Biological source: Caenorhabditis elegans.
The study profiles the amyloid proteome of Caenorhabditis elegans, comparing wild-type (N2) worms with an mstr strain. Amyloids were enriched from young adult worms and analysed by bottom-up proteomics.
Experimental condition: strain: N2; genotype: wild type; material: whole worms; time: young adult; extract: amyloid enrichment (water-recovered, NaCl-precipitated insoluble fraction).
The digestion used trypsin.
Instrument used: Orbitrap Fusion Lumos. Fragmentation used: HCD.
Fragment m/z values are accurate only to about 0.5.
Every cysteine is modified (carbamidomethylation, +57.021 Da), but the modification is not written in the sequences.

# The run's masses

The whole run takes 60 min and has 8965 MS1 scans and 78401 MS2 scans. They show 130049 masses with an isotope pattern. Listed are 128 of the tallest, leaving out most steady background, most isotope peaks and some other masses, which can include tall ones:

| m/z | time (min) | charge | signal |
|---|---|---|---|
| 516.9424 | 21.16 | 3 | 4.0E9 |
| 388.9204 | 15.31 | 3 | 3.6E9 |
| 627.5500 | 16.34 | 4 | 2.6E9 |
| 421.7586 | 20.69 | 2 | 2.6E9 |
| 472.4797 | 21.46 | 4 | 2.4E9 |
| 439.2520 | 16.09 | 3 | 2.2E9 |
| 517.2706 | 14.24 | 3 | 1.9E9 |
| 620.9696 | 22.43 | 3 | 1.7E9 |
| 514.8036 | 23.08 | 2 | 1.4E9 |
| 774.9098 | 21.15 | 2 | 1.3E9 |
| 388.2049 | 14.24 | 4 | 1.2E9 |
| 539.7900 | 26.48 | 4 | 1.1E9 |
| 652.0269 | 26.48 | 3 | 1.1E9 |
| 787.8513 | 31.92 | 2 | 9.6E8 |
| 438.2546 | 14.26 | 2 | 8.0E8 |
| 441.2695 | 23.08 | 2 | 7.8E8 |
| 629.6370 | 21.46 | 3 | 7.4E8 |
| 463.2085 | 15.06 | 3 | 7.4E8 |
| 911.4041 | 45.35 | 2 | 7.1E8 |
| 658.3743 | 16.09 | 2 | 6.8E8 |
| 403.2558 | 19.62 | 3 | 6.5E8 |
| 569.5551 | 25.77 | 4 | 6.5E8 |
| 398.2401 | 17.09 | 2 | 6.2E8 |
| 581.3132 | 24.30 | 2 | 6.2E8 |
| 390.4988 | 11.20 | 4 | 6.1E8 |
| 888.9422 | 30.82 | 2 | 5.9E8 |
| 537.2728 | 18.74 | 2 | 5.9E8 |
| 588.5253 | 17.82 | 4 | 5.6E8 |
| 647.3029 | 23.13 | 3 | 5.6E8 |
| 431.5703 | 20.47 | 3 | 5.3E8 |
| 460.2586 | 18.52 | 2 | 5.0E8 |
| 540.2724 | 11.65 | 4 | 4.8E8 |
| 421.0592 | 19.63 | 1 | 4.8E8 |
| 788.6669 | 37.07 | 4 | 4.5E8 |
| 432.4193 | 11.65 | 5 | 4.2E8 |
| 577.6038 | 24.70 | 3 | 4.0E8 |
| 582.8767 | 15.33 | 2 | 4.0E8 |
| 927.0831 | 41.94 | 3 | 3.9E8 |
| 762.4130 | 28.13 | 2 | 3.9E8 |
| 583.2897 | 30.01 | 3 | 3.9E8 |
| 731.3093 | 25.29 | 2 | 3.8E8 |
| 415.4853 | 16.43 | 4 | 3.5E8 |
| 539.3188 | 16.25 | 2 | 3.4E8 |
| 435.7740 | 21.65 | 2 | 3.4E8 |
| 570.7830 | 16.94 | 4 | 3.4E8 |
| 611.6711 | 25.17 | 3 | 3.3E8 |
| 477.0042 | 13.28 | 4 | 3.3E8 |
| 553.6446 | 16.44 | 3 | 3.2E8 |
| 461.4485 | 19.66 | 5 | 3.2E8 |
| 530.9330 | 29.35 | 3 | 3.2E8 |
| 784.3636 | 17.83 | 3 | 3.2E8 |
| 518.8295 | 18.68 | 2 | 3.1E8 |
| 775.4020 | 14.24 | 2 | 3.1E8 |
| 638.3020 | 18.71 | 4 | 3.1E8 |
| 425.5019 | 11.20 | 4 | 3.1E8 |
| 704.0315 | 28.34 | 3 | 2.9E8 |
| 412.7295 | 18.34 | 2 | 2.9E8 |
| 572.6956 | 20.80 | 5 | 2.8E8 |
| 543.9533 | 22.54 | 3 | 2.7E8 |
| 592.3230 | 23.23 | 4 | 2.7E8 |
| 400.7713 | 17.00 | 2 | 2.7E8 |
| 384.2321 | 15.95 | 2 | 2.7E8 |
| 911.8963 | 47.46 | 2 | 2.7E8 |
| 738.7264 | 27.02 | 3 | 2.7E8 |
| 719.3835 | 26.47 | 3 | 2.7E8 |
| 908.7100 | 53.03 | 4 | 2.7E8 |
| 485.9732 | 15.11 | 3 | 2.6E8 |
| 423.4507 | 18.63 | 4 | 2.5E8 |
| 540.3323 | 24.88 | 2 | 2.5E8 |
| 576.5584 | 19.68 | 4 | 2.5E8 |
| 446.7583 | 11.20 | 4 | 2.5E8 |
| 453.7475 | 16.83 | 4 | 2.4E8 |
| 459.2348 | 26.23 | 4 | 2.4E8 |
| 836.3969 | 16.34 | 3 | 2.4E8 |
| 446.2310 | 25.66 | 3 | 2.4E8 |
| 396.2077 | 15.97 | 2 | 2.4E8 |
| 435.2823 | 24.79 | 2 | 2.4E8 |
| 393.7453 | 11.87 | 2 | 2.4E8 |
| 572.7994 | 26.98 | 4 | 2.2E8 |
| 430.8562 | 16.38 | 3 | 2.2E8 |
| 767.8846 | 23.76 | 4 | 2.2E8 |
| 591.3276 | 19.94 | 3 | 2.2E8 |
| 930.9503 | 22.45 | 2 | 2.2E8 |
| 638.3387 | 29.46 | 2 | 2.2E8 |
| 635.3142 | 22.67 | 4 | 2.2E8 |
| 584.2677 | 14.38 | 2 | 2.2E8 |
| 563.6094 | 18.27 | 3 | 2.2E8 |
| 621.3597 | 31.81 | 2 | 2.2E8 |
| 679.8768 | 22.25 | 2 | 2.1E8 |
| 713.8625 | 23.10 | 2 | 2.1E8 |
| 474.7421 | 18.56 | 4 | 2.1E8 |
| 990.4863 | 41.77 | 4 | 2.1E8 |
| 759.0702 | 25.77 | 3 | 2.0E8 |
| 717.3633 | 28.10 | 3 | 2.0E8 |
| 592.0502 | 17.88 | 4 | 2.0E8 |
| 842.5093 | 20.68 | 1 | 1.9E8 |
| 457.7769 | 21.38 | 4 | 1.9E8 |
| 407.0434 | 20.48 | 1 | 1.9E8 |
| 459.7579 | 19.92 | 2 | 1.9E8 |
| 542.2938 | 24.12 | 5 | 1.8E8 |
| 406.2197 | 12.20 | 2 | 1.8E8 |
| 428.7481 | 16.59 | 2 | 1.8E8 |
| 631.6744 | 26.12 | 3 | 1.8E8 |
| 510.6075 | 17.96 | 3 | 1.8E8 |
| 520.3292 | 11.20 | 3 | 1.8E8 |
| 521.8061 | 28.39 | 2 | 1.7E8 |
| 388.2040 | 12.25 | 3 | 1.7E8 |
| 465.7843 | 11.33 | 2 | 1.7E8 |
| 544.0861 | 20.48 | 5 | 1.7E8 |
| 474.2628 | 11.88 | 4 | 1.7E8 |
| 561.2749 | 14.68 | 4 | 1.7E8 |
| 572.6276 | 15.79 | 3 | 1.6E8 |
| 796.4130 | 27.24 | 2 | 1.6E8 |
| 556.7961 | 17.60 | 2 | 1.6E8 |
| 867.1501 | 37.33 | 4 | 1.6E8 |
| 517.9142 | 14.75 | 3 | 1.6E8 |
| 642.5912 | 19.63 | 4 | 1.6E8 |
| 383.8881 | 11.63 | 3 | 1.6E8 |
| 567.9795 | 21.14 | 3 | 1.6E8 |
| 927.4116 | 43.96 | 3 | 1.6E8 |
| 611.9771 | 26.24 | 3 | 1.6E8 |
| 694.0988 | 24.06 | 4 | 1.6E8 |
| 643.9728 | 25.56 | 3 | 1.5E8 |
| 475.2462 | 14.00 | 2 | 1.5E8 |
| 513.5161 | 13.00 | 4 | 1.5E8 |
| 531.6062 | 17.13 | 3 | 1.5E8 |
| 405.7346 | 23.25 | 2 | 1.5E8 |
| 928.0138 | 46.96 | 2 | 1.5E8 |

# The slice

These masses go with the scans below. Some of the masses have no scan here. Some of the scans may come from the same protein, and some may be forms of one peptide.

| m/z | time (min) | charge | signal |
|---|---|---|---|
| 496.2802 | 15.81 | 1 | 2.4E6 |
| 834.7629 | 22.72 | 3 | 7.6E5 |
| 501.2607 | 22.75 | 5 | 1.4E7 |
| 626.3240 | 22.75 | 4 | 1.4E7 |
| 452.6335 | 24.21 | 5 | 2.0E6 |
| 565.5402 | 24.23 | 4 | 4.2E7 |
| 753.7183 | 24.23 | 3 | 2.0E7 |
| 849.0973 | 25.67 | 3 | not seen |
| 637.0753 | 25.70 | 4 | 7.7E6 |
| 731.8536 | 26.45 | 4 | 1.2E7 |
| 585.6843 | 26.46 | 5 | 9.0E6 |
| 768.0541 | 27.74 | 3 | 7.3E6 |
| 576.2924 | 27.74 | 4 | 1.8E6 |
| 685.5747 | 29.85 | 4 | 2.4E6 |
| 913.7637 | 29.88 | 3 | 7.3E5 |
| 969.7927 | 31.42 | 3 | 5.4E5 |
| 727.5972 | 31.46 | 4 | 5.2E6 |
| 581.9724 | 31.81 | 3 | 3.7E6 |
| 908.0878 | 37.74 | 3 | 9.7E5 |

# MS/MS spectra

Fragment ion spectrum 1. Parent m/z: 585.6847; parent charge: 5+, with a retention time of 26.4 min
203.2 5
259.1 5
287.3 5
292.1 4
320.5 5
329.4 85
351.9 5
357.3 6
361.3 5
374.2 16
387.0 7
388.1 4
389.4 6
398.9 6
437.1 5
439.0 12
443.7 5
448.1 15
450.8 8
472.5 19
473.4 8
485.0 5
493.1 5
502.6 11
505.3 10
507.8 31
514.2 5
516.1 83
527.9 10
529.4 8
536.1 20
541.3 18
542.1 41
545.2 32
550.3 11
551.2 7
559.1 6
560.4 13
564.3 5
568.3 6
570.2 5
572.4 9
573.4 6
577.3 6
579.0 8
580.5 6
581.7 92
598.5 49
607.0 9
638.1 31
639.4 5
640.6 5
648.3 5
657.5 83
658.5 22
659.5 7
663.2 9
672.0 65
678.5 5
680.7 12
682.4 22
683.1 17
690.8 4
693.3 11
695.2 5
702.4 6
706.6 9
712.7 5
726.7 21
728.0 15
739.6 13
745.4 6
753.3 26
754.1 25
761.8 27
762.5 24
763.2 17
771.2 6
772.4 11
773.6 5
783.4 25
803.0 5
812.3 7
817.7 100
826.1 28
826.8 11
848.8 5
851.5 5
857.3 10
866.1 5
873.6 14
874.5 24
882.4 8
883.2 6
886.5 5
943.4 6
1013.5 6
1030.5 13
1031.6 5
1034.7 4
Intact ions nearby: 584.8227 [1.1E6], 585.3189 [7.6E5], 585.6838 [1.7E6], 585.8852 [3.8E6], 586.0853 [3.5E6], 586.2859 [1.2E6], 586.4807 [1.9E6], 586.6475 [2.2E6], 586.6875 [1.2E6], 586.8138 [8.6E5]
Annotation:
* 560.4 = y5
* 657.5 = y6 +P
* 329.4 = y6++
* 772.4 = y7 +D
* 886.5 = y8 +N
* 943.4 = y9 +G
* 472.5 = y9++
* 1030.5 = y10 +S
* 516.1 = y10++
* 638.1 = y12++ +IM
* 783.4 = y14++ +YQ
* 857.3 = y15++ +F
* 550.3 = b9++
* 607.0 = b10++ +I
* 761.8 = b12++ +FY
* 826.1 = b13++ +Q
* 882.4 = b14++ +I
* 873.6 = b14-H2O++
* 680.7 = b11++ or b17+++
* 658.5 = y6 iso1
* 1031.6 = y10 iso1
Sequences that fit:
1) QAPGERCYHIFYQIMSGNDPSLRGK (99%)
From: Myosin-3 (myo-3, P12844)

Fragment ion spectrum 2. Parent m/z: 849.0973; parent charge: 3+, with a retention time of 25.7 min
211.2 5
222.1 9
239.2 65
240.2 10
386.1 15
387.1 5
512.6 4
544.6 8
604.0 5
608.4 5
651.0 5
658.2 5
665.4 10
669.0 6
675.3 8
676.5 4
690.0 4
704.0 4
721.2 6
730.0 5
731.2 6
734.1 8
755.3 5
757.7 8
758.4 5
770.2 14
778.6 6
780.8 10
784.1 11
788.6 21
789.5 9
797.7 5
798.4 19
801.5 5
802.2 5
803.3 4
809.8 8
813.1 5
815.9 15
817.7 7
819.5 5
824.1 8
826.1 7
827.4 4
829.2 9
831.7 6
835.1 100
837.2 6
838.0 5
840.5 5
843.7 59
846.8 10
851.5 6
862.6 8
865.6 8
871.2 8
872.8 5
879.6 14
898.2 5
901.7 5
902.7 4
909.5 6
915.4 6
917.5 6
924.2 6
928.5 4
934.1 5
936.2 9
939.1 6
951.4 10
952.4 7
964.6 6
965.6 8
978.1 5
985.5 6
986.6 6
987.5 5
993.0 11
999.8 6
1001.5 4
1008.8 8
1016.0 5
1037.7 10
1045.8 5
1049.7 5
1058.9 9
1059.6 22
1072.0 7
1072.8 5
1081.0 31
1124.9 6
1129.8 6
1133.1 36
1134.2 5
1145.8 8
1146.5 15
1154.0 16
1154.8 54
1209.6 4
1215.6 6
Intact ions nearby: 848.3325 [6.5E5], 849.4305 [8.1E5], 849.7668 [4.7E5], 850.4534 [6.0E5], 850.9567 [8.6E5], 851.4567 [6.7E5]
Annotation:
* 675.3 = y5
* 788.6 = y6 +L
* 951.4 = y7 +Y
* 780.8 = y13++
* 1008.8 = y18++
* 1081.0 = y20++ +SG
* 1154.0 = y21++ +F
* 239.2 = b2 +TH
* 386.1 = b3 +F
* 915.4 = b9
* 1215.6 = b13
* 608.4 = b13++
* 879.6 = b17++
* 936.2 = b18++ +L
* 211.2 = a2
* 815.9 = y14++ or y22+++
* 387.1 = b3 iso1
* 676.5 = y5 iso1
* 789.5 = y6 iso1
* 952.4 = y7 iso1
Sequences that fit:
1) THFSGSGKLAGGDIEHYLLEK(carb)SR (85%)
2) anything else (15%)
From: Myosin-3 (myo-3, P12844)

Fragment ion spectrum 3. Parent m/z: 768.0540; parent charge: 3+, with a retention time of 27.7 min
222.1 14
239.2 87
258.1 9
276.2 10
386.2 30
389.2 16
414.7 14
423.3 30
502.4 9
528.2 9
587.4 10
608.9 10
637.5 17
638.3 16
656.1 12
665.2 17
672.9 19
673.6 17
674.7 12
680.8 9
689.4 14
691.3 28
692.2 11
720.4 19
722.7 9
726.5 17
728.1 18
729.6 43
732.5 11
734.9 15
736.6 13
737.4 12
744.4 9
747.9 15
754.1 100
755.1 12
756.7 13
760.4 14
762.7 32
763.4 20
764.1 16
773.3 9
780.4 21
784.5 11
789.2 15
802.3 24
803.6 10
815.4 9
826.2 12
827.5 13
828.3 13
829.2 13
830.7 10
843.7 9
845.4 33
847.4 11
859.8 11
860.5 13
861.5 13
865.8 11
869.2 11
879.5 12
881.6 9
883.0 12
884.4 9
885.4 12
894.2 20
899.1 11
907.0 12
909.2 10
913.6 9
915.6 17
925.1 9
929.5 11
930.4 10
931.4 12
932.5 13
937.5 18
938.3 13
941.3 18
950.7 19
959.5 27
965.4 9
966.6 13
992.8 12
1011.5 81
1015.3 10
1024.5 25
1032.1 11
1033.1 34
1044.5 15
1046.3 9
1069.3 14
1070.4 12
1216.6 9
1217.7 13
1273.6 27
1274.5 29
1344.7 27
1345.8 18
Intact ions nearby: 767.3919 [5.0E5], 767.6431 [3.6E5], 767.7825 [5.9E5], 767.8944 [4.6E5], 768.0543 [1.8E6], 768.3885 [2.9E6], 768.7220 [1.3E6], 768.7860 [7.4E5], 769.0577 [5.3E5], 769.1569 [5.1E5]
Annotation:
* 276.2 = y2 +EK
* 389.2 = y3 +L
* 502.4 = y4 +L
* 665.2 = y5 +Y
* 802.3 = y6 +H
* 931.4 = y7 +E
* 1044.5 = y8 +I
* 1216.6 = y10 +GD
* 608.9 = y10++
* 1273.6 = y11 +G
* 637.5 = y11++
* 1344.7 = y12 +A
* 672.9 = y12++
* 729.6 = y13++ +L
* 843.7 = y15++ +GK(carb)
* 915.6 = y17++ +GS
* 239.2 = b2 +TH
* 386.2 = b3 +F
* 845.4 = b8
* 423.3 = b8++
* 1011.5 = b10-H2O
* 1345.8 = y12 iso1
Sequences that fit:
1) THFSGSGK(carb)LAGGDIEHYLLEK (90%)
From: Myosin-3 (myo-3, P12844)

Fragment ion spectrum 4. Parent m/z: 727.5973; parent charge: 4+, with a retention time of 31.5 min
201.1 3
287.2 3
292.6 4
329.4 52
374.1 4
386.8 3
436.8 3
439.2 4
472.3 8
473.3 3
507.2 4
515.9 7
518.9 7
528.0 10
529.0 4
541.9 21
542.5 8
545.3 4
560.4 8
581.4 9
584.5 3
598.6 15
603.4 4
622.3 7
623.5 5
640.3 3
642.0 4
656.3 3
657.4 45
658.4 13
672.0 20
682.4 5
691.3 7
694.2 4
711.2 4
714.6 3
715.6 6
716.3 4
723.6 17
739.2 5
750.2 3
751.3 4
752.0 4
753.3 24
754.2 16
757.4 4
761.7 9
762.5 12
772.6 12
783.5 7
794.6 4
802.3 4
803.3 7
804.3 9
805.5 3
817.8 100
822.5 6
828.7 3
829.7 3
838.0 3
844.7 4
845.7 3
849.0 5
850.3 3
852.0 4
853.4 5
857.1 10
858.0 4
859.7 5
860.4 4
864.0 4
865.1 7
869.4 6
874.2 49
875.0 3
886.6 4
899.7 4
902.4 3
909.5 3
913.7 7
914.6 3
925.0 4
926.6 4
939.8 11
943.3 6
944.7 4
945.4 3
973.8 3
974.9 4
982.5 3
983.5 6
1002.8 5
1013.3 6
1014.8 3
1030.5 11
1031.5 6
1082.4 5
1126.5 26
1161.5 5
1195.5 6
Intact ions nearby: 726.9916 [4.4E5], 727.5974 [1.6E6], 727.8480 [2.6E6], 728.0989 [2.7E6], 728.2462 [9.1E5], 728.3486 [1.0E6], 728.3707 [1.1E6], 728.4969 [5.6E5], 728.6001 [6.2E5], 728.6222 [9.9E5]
Against scan 1, this peptide measures about 17.03 Da lighter. The peaks in common include that scan's y5, y6, y6++, y7, y8, y10 and y15++. Shifted by that mass, divided by the ion's charge: that scan's b9++ to 541.9, b10++ to 598.6, b12++ to 753.3, b13++ to 817.8, b14++ to 874.2.
Annotation:
* 560.4 = y5
* 657.4 = y6 +P
* 329.4 = y6++
* 772.6 = y7 +D
* 886.6 = y8 +N
* 1030.5 = y10 +SG
* 581.4 = y11++ +M
* 857.1 = y15++
* 622.3 = b6
* 945.4 = b8 +CY
* 1082.4 = b9 +H
* 541.9 = b9++
* 1195.5 = b10 +I
* 598.6 = b10++
* 672.0 = b11++ +F
* 753.3 = b12++ +Y
* 817.8 = b13++ +Q
* 874.2 = b14++ +I
* 939.8 = b15++ +M
* 723.6 = precursor-H2O++++
* 658.4 = y6 iso1
* 1031.5 = y10 iso1
Sequences that fit:
1) (pyro)-QAPGERCYHIFYQIMSGNDPSLRGK (99%)
From: Myosin-3 (myo-3, P12844)

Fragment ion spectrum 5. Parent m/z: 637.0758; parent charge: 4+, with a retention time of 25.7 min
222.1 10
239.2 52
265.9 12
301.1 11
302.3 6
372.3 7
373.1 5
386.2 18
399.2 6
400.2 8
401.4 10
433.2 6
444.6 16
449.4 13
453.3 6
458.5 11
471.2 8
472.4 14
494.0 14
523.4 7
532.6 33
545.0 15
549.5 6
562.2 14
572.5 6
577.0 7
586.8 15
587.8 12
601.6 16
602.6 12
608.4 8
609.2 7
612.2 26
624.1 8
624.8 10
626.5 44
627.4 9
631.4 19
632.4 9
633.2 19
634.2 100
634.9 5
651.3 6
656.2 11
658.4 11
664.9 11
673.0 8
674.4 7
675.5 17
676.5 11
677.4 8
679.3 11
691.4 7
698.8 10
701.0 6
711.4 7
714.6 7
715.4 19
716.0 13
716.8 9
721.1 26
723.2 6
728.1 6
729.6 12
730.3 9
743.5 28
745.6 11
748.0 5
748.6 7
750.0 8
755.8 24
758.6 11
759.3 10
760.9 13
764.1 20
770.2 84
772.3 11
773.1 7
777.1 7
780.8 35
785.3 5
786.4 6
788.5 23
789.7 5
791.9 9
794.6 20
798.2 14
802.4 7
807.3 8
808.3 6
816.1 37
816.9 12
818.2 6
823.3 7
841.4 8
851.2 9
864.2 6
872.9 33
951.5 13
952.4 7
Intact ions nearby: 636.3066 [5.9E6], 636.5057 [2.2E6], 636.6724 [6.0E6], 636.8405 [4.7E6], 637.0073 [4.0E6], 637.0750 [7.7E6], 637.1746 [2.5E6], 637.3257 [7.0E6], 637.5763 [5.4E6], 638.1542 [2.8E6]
Annotation: no assignments
Sequences that fit: no confident match

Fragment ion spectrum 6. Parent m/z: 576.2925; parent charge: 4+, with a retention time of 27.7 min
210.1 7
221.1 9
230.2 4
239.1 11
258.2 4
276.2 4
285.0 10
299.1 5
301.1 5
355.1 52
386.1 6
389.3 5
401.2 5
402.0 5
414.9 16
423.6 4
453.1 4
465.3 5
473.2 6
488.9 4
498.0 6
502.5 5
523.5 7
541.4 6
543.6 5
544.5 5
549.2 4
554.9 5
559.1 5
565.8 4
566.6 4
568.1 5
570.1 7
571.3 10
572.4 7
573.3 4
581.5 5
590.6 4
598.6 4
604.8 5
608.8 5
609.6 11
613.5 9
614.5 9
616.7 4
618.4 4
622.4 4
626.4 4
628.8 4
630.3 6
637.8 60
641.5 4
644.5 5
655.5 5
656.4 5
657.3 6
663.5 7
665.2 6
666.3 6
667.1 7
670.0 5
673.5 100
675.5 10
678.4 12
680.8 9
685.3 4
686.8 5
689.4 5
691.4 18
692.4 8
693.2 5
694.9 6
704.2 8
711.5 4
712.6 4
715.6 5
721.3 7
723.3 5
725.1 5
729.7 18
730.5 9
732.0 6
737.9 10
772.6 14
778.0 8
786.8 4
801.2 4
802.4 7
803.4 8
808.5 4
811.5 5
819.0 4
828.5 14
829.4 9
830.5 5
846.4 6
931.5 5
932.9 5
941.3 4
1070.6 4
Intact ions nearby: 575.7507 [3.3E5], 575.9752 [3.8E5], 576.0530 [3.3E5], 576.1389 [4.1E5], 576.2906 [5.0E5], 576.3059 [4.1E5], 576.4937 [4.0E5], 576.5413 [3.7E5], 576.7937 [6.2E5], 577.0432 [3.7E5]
The same neutral mass as scan 3, in a different charge state and at about the same time. Recurring here: scan 3's b2, b3, y2, y3, y6, y7, y11++ and y13++.
Annotation:
* 276.2 = y2 +EK
* 389.3 = y3 +L
* 802.4 = y6 +HYL
* 931.5 = y7 +E
* 637.8 = y11++
* 729.7 = y13++ +LA
* 239.1 = b2 +TH
* 386.1 = b3 +F
* 473.2 = b4 +S
* 221.1 = b2-H2O
* 828.5 = b8-NH3
* 829.4 = b8-NH3 iso1
Sequences that fit:
1) THFSGSGK(carb)LAGGDIEHYLLEK (85%)
2) anything else (15%)
From: Myosin-3 (myo-3, P12844)

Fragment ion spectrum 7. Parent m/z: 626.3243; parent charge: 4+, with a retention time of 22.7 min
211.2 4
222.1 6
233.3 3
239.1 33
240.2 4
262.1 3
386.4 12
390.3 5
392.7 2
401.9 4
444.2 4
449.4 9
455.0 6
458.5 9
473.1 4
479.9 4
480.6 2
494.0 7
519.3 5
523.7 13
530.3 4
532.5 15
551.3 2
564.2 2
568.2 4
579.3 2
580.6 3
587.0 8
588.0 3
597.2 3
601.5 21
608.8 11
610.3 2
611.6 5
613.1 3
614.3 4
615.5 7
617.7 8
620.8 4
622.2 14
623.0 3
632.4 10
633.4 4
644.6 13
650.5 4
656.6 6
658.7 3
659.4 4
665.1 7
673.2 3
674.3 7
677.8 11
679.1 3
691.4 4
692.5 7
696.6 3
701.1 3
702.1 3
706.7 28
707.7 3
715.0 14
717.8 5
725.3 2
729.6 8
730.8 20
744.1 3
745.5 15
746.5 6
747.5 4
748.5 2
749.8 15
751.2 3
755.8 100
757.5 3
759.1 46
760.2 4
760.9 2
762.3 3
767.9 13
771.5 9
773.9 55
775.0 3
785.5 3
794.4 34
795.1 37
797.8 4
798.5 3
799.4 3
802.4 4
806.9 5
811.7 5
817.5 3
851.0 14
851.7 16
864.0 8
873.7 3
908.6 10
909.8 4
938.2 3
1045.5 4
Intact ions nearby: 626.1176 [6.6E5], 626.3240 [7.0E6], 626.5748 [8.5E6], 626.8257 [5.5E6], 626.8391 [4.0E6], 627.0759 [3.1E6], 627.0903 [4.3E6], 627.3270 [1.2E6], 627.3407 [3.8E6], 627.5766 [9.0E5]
Against scan 2, this peptide measures about 43.00 Da lighter. The peaks in common include scan 2's b2 and b3. Moved by the same mass, divided by the ion's charge: that scan's y5 to 632.4, y6 to 745.5, y7 to 908.6, y13++ to 759.1.
Annotation:
* 262.1 = y2 +SR
* 390.3 = y3 +K
* 519.3 = y4 +E
* 632.4 = y5 +L
* 745.5 = y6 +L
* 908.6 = y7 +Y
* 1045.5 = y8 +H
* 644.6 = y10++ +IE
* 730.8 = y12++ +GD
* 759.1 = y13++ +G
* 794.4 = y14++ +A
* 851.0 = y15++ +L
* 706.7 = y20+++
* 755.8 = y21+++ +F
* 239.1 = b2 +TH
* 386.4 = b3 +F
* 674.3 = b7
* 802.4 = b8 +K
* 458.5 = b9++ +L
* 532.5 = b16+++
* 622.2 = precursor-H2O++++
* 633.4 = y5 iso1
* 746.5 = y6 iso1
* 909.8 = y7 iso1
Sequences that fit:
1) THFSGSGKLAGGDIEHYLLEKSR (99%)
From: Myosin-3 (myo-3, P12844)

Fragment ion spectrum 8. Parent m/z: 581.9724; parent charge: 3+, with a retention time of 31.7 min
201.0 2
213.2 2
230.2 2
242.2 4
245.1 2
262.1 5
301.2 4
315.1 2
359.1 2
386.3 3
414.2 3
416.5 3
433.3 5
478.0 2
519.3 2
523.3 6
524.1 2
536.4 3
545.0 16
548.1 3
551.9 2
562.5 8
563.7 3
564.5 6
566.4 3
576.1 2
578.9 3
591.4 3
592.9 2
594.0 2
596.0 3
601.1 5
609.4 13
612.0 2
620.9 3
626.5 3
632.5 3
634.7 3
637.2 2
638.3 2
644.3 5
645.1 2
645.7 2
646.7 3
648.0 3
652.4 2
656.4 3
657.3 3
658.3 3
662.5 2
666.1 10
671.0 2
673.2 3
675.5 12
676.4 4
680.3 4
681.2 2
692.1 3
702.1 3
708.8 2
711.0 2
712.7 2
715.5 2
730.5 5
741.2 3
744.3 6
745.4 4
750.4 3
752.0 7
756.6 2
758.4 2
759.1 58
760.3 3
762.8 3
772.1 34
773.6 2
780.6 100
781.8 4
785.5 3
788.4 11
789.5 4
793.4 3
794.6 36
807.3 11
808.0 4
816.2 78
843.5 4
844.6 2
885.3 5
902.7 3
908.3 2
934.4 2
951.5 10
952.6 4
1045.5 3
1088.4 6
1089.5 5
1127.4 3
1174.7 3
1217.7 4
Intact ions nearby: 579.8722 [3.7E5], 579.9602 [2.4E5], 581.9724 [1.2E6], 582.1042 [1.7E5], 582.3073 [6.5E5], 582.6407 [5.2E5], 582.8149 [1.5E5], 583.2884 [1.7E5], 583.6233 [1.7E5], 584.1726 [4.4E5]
Relative to scan 2, the neutral mass is about 801.37 Da lighter. Recurring here: that scan's y5, y6, y7 and y13++. Moved by the same mass: that scan's b13 to 414.2 (b5 here).
Annotation:
* 262.1 = y2 +SR
* 433.3 = y3 +K(carb)
* 675.5 = y5 +LE
* 788.4 = y6 +L
* 951.5 = y7 +Y
* 545.0 = y8++ +H
* 1217.7 = y9 +E
* 609.4 = y9++
* 666.1 = y10++ +I
* 780.6 = y13++ +GGD
* 816.2 = y14++ +A
* 242.2 = b3 +LAG
* 414.2 = b5 +GD
* 793.4 = b8 +IEH
* 807.3 = y14-H2O++ or y14-NH3++
* 676.4 = y5 iso1
* 789.5 = y6 iso1
* 952.6 = y7 iso1
Sequences that fit:
1) LAGGDIEHYLLEK(carb)SR (85%)
2) anything else (15%)
From: Myosin-3 (myo-3, P12844)

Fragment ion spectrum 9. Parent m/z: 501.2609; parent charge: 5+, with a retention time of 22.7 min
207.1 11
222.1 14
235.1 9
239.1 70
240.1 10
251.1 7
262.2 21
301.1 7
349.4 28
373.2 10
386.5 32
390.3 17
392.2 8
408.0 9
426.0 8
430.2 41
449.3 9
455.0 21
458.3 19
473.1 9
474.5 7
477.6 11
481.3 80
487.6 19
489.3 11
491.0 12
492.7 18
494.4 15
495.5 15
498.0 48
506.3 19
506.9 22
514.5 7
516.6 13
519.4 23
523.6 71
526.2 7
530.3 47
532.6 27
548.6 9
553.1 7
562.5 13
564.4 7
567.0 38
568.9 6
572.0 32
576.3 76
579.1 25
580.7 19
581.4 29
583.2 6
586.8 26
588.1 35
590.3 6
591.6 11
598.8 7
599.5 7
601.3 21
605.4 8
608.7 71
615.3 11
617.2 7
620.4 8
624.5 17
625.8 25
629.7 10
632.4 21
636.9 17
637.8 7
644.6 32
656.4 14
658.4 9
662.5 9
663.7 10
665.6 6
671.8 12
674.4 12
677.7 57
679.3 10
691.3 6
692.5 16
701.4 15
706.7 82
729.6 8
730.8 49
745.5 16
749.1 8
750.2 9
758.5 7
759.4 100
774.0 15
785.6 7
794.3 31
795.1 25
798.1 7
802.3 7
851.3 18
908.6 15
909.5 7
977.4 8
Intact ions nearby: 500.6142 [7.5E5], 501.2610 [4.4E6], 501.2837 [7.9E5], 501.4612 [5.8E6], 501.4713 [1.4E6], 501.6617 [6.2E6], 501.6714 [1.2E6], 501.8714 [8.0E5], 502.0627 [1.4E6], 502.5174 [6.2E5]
The same neutral mass as scan 7, at another charge and at about the same time. Shared peaks include scan 7's y5, y6, y7, y10++, y12++, y14++, y15++ and y20+++.
Annotation:
* 262.2 = y2 +SR
* 390.3 = y3 +K
* 519.4 = y4 +E
* 632.4 = y5 +L
* 745.5 = y6 +L
* 908.6 = y7 +Y
* 523.6 = y8++ +H
* 588.1 = y9++ +E
* 644.6 = y10++ +I
* 730.8 = y12++ +GD
* 794.3 = y14++ +AG
* 851.3 = y15++ +L
* 677.7 = y19+++
* 706.7 = y20+++ +S
* 239.1 = b2 +TH
* 473.1 = b4 +FS
* 530.3 = b5 +G
* 617.2 = b6 +S
* 674.4 = b7 +G
* 802.3 = b8 +K
* 458.3 = b9++ +L
* 608.7 = b13++
* 729.6 = b15++ +IE
* 798.1 = b16++ +H
* 498.0 = precursor-H2O^5
* 909.5 = y7 iso1
Sequences that fit:
1) THFSGSGKLAGGDIEHYLLEKSR (99%)
From: Myosin-3 (myo-3, P12844)

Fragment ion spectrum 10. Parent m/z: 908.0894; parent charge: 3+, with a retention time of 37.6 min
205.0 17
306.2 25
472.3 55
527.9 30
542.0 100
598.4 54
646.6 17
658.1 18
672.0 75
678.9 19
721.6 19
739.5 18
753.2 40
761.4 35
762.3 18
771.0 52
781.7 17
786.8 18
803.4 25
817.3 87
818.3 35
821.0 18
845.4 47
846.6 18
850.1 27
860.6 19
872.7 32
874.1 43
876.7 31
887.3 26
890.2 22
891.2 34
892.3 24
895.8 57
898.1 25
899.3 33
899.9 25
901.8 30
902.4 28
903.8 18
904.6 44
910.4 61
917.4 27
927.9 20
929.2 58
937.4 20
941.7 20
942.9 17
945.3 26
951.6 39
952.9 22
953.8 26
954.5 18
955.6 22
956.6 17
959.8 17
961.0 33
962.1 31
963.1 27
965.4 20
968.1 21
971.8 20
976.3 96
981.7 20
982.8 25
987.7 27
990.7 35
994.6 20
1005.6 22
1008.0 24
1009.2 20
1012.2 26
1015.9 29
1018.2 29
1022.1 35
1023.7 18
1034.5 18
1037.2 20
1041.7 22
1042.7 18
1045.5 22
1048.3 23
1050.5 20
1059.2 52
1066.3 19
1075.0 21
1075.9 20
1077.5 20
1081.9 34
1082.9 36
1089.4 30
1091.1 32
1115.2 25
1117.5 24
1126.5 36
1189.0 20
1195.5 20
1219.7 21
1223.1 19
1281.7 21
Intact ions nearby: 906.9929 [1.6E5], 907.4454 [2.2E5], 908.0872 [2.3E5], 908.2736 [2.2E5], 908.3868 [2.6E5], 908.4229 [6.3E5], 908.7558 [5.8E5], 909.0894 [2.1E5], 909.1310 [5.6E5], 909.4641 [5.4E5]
Relative to scan 4, this peptide measures about 185.11 Da lighter. Shared peaks include that scan's b8, b9++, b10, b10++, b11++, b13++ and b14++. Shifted by that mass: scan 4's y6 to 472.3 (y4 here), y10 to 845.4 (y8 here).
Annotation:
* 472.3 = y4
* 845.4 = y8
* 976.3 = y9 +M
* 1089.4 = y10 +I
* 821.0 = y14++
* 945.3 = b8
* 542.0 = b9++ +H
* 1195.5 = b10 +I
* 598.4 = b10++
* 672.0 = b11++ +F
* 817.3 = b13++ +YQ
* 874.1 = b14++ +I
* 1126.5 = b19++
* 753.2 = b12++ or y18+++
* 902.4 = precursor-H2O+++
* 846.6 = y8 iso1
Sequences that fit:
1) (pyro)-QAPGERCYHIFYQIMSGNDPSLR (90%)
From: Myosin-3 (myo-3, P12844)

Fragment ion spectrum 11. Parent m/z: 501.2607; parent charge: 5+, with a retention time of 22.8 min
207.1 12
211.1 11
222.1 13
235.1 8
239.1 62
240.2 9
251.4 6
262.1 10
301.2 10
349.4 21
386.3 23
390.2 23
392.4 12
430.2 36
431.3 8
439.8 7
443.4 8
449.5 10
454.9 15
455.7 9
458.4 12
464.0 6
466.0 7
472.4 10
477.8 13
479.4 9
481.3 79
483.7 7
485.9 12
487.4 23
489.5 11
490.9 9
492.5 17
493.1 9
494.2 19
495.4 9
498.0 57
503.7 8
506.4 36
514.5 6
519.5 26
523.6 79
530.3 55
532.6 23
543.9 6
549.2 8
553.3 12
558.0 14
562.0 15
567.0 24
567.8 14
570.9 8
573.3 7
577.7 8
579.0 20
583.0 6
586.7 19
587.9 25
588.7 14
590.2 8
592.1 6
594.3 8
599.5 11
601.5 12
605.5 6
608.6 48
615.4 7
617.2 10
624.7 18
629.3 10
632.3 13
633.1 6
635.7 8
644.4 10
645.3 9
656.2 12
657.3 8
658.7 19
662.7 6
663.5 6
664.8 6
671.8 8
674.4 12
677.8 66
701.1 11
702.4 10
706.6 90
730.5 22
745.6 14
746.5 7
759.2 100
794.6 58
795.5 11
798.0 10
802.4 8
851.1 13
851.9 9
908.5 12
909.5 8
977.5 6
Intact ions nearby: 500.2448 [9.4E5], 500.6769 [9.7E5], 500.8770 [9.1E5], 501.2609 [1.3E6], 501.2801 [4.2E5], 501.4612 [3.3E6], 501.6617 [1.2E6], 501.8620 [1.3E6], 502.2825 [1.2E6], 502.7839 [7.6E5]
The same neutral mass as scan 7, at another charge and at about the same time. Shared peaks include that scan's y5, y6, y7, y12++, y13++, y14++, y15++ and y20+++.
Annotation:
* 262.1 = y2 +SR
* 390.2 = y3 +K
* 519.5 = y4 +E
* 632.3 = y5 +L
* 745.6 = y6 +L
* 908.5 = y7 +Y
* 523.6 = y8++ +H
* 730.5 = y12++
* 759.2 = y13++ +G
* 506.4 = y13+++
* 794.6 = y14++ +A
* 851.1 = y15++ +L
* 677.8 = y19+++
* 706.6 = y20+++ +S
* 239.1 = b2 +TH
* 386.3 = b3 +F
* 530.3 = b5 +SG
* 617.2 = b6 +S
* 674.4 = b7 +G
* 802.4 = b8 +K
* 458.4 = b9++ +L
* 608.6 = b13++
* 798.0 = b16++ +IEH
* 615.4 = y5-NH3
* 211.1 = a2
* 498.0 = precursor-H2O^5
* 633.1 = y5 iso1
* 746.5 = y6 iso1
* 909.5 = y7 iso1
Sequences that fit:
1) THFSGSGKLAGGDIEHYLLEKSR (99%)
From: Myosin-3 (myo-3, P12844)

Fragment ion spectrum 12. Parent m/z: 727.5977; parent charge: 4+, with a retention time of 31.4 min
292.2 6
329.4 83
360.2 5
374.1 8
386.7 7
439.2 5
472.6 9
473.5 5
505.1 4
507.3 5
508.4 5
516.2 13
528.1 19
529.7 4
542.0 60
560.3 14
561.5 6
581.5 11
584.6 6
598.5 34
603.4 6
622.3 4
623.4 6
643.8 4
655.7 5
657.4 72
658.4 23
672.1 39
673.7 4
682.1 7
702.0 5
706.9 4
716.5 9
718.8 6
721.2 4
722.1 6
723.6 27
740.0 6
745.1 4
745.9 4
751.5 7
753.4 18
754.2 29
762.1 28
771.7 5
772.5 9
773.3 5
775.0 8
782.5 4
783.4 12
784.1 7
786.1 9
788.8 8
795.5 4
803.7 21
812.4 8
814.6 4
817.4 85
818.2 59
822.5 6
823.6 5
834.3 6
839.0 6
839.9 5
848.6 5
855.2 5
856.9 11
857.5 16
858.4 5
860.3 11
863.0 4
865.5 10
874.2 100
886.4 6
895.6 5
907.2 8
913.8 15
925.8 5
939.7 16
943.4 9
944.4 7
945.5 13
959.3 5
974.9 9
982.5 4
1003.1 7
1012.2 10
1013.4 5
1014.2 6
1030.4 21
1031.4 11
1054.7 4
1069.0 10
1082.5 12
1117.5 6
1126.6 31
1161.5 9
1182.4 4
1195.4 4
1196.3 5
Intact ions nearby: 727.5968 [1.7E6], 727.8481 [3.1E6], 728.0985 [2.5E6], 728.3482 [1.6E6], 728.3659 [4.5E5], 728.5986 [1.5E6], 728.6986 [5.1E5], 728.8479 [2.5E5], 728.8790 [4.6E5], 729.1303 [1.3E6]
The same precursor as scan 4 and at about the same time. Shared peaks include that scan's y5, y6, y6++, y7, y8, y10, y11++ and y15++.
Annotation:
* 360.2 = y3 +RGK
* 560.3 = y5 +SL
* 657.4 = y6 +P
* 329.4 = y6++
* 772.5 = y7 +D
* 886.4 = y8 +N
* 943.4 = y9 +G
* 1030.4 = y10 +S
* 1161.5 = y11 +M
* 581.5 = y11++
* 702.0 = y13++ +QI
* 856.9 = y15++ +FY
* 913.8 = y16++ +I
* 622.3 = b6
* 945.5 = b8 +CY
* 1082.5 = b9 +H
* 542.0 = b9++
* 1195.4 = b10 +I
* 598.5 = b10++
* 672.1 = b11++ +F
* 753.4 = b12++ +Y
* 817.4 = b13++ +Q
* 874.2 = b14++ +I
* 939.7 = b15++ +M
* 1069.0 = b18++ +SGN
* 783.4 = y14++ or b20+++
* 561.5 = y5 iso1
* 658.4 = y6 iso1
* 944.4 = y9 iso1
* 1031.4 = y10 iso1
Sequences that fit:
1) (pyro)-QAPGERCYHIFYQIMSGNDPSLRGK (99%)
From: Myosin-3 (myo-3, P12844)

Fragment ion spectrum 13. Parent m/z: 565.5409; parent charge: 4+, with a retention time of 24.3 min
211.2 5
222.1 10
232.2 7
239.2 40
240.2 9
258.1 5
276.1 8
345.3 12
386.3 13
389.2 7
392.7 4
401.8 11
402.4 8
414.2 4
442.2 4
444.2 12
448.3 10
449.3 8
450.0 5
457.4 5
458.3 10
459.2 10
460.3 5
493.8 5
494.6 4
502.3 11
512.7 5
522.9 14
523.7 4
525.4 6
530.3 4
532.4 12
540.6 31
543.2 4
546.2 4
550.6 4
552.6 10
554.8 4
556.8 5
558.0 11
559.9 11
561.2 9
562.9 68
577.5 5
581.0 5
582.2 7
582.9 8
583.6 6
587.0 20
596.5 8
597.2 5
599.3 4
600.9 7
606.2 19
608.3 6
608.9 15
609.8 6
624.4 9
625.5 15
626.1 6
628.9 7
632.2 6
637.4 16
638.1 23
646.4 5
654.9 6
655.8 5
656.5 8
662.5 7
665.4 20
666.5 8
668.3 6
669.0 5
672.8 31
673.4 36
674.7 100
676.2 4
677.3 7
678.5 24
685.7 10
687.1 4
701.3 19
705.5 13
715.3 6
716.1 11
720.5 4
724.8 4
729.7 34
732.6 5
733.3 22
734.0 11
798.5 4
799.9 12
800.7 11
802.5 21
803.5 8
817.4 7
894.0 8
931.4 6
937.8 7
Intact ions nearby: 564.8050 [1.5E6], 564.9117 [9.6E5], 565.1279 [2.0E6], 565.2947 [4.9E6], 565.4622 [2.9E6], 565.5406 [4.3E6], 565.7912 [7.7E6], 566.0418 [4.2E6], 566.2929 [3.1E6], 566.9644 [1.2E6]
Relative to scan 3, this peptide measures about 43.01 Da lighter. Shared peaks include scan 3's b2, b3, y2, y5, y11++ and y12++. Moved by the same mass, divided by the ion's charge: scan 3's y17++ to 894.0.
Annotation:
* 276.1 = y2 +EK
* 665.4 = y5 +YLL
* 637.4 = y11++
* 672.8 = y12++ +A
* 894.0 = y17++
* 674.7 = y19+++ +FS
* 239.2 = b2 +TH
* 386.3 = b3 +F
* 530.3 = b5 +SG
* 458.3 = b9++
* 493.8 = b10++ +A
* 211.2 = a2
* 401.8 = b8++ or y6++
* 502.3 = y4 or a5
* 729.7 = y13++ or b15++
* 802.5 = y6 or b8
* 561.2 = precursor-H2O++++
* 666.5 = y5 iso1
Sequences that fit:
1) THFSGSGKLAGGDIEHYLLEK (99%)
From: Myosin-3 (myo-3, P12844)

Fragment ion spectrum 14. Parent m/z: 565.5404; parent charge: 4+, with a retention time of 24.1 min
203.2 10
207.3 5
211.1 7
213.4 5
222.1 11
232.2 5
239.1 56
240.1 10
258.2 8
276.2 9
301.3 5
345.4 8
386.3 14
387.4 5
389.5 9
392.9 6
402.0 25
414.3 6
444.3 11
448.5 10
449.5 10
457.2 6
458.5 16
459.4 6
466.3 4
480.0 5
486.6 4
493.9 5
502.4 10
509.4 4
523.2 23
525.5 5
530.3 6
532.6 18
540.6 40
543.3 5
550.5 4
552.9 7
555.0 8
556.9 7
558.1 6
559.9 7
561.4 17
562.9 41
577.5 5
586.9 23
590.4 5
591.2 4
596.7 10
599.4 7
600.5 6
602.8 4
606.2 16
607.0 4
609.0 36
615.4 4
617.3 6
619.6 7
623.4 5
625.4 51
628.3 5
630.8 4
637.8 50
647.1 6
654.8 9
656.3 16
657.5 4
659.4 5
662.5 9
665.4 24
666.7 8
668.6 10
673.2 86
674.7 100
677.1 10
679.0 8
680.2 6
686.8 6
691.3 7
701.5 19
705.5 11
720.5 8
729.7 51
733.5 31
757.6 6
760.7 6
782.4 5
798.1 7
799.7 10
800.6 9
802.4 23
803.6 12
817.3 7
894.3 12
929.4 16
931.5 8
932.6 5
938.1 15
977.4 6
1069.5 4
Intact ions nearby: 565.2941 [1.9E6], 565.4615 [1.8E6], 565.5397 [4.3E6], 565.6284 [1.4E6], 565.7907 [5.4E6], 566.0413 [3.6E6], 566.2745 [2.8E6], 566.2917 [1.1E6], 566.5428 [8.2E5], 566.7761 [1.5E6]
The same precursor as scan 13 and at about the same time. Recurring here: scan 13's b9++, b10++, y2, y5, y11++, y12++, y17++ and y19+++.
Annotation:
* 276.2 = y2 +EK
* 502.4 = y4 +LL
* 665.4 = y5 +Y
* 931.5 = y7 +EH
* 609.0 = y10++ +GDI
* 637.8 = y11++ +G
* 673.2 = y12++ +A
* 894.3 = y17++
* 625.4 = y18+++ +S
* 674.7 = y19+++ +F
* 239.1 = b2 +TH
* 386.3 = b3 +F
* 530.3 = b5 +SG
* 617.3 = b6 +S
* 458.5 = b9++ +GKL
* 493.9 = b10++ +A
* 532.6 = b16+++
* 586.9 = b17+++ +Y
* 258.2 = y2-H2O
* 211.1 = a2
* 402.0 = y6++ or b8++
* 729.7 = y13++ or b15++
* 802.4 = y6 or b8
* 561.4 = precursor-H2O++++
* 932.6 = y7 iso1
Sequences that fit:
1) THFSGSGKLAGGDIEHYLLEK (99%)
From: Myosin-3 (myo-3, P12844)

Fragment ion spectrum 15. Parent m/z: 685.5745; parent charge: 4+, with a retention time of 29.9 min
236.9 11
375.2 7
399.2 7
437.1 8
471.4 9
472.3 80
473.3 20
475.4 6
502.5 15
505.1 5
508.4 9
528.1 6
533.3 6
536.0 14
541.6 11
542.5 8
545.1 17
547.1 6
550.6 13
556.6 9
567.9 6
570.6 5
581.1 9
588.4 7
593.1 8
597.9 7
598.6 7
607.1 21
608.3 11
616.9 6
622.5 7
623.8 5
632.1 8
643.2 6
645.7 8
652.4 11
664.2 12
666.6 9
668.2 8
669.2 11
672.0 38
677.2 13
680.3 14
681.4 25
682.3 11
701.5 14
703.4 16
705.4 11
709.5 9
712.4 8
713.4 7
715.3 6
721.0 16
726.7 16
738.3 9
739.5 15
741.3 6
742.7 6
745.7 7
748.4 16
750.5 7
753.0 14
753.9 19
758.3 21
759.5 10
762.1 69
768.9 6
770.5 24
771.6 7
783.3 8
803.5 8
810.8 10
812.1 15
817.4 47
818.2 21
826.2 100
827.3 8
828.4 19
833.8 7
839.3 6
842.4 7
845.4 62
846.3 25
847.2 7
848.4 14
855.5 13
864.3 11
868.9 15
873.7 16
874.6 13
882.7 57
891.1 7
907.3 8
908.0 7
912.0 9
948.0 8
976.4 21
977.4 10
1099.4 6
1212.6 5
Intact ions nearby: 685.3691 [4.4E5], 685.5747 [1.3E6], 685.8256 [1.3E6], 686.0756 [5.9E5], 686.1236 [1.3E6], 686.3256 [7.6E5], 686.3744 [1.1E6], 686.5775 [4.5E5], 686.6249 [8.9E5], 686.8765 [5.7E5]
Relative to scan 10, this peptide measures about 17.02 Da heavier. Recurring here: scan 10's y4, y8 and y9. Shifted by that mass, divided by the ion's charge: that scan's b10 to 1212.6, b10++ to 607.1, b13++ to 826.2, b14++ to 882.7.
Annotation:
* 375.2 = y3 +SLR
* 472.3 = y4 +P
* 236.9 = y4++
* 701.5 = y6 +ND
* 758.3 = y7 +G
* 845.4 = y8 +S
* 976.4 = y9 +M
* 1099.4 = b9
* 1212.6 = b10 +I
* 607.1 = b10++
* 762.1 = b12++ +FY
* 826.2 = b13++ +Q
* 882.7 = b14++ +I
* 948.0 = b15++ +M
* 828.4 = y8-NH3
* 680.3 = b11++ or b17+++
* 753.0 = b12-H2O++ or y18+++
* 473.3 = y4 iso1
* 759.5 = y7 iso1
* 846.3 = y8 iso1
* 977.4 = y9 iso1
Sequences that fit:
1) QAPGERCYHIFYQIMSGNDPSLR (99%)
From: Myosin-3 (myo-3, P12844)

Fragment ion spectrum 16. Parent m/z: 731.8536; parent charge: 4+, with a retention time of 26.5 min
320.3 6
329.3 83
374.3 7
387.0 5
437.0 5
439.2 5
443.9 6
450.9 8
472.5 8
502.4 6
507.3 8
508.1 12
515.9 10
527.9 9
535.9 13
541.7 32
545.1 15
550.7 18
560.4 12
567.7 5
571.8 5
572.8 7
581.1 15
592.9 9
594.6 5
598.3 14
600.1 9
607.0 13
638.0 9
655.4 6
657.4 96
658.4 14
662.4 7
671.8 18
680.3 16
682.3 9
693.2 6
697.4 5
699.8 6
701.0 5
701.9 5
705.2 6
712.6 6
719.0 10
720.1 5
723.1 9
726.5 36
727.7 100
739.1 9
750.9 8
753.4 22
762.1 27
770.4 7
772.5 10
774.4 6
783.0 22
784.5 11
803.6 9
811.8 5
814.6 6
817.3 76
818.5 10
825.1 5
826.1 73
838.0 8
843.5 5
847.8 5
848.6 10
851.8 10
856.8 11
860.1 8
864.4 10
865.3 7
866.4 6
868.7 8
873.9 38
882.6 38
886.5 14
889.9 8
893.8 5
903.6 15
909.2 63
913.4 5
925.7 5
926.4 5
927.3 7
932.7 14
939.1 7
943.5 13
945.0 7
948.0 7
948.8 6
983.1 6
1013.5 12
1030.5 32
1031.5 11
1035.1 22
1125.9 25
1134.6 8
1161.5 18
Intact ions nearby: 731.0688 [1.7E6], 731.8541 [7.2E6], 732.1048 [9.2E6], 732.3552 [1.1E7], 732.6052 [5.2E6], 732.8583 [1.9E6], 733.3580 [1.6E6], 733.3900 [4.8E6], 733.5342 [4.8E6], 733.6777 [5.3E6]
The same neutral mass as scan 1, in a different charge state and at about the same time. The peaks in common include scan 1's y7, y8, y9, y9++, y10, y10++, y12++ and y15++.
Annotation:
* 560.4 = y5
* 657.4 = y6 +P
* 329.3 = y6++
* 772.5 = y7 +D
* 886.5 = y8 +N
* 943.5 = y9 +G
* 472.5 = y9++
* 1030.5 = y10 +S
* 515.9 = y10++
* 1161.5 = y11 +M
* 638.0 = y12++ +I
* 856.8 = y15++ +FYQ
* 909.2 = y23+++
* 607.0 = b10++
* 762.1 = b12++ +FY
* 826.1 = b13++ +Q
* 882.6 = b14++ +I
* 948.0 = b15++ +M
* 1013.5 = y10-NH3
* 680.3 = b11++ or b17+++
* 1134.6 = b19++ or y19-H2O++
* 727.7 = precursor-H2O++++
* 658.4 = y6 iso1
* 1031.5 = y10 iso1
Sequences that fit:
1) QAPGERCYHIFYQIMSGNDPSLRGK (99%)
From: Myosin-3 (myo-3, P12844)

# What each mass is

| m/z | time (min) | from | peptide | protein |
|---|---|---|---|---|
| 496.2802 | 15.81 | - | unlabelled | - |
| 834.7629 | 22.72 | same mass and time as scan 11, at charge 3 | THFSGSGKLAGGDIEHYLLEKSR | myo-3 |
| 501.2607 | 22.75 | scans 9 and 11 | THFSGSGKLAGGDIEHYLLEKSR | myo-3 |
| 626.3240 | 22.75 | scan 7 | THFSGSGKLAGGDIEHYLLEKSR | myo-3 |
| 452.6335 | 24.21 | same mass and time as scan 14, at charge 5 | THFSGSGKLAGGDIEHYLLEK | myo-3 |
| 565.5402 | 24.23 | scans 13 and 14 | THFSGSGKLAGGDIEHYLLEK | myo-3 |
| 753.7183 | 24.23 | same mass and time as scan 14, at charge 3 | THFSGSGKLAGGDIEHYLLEK | myo-3 |
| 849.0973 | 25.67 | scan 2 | THFSGSGKLAGGDIEHYLLEK(carb)SR | myo-3 |
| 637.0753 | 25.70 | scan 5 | unlabelled | - |
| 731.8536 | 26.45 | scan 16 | QAPGERCYHIFYQIMSGNDPSLRGK | myo-3 |
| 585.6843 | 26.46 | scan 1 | QAPGERCYHIFYQIMSGNDPSLRGK | myo-3 |
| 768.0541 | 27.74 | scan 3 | THFSGSGK(carb)LAGGDIEHYLLEK | myo-3 |
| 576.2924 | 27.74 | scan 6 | THFSGSGK(carb)LAGGDIEHYLLEK | myo-3 |
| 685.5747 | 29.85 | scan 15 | QAPGERCYHIFYQIMSGNDPSLR | myo-3 |
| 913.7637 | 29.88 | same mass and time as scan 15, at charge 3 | QAPGERCYHIFYQIMSGNDPSLR | myo-3 |
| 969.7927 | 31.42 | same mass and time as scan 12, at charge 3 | (pyro)-QAPGERCYHIFYQIMSGNDPSLRGK | myo-3 |
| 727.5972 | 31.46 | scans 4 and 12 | (pyro)-QAPGERCYHIFYQIMSGNDPSLRGK | myo-3 |
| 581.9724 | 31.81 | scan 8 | LAGGDIEHYLLEK(carb)SR | myo-3 |
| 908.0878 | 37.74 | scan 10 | (pyro)-QAPGERCYHIFYQIMSGNDPSLR | myo-3 |

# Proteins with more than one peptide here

- Scans 1, 2, 3, 4, 6, 7, 8, 9, 10, 11, 12, 13, 14, 15 and 16: 5 peptides of Myosin-3 (myo-3, P12844). These scans cover residues 253-275 and 279-303 of its 1969 residues.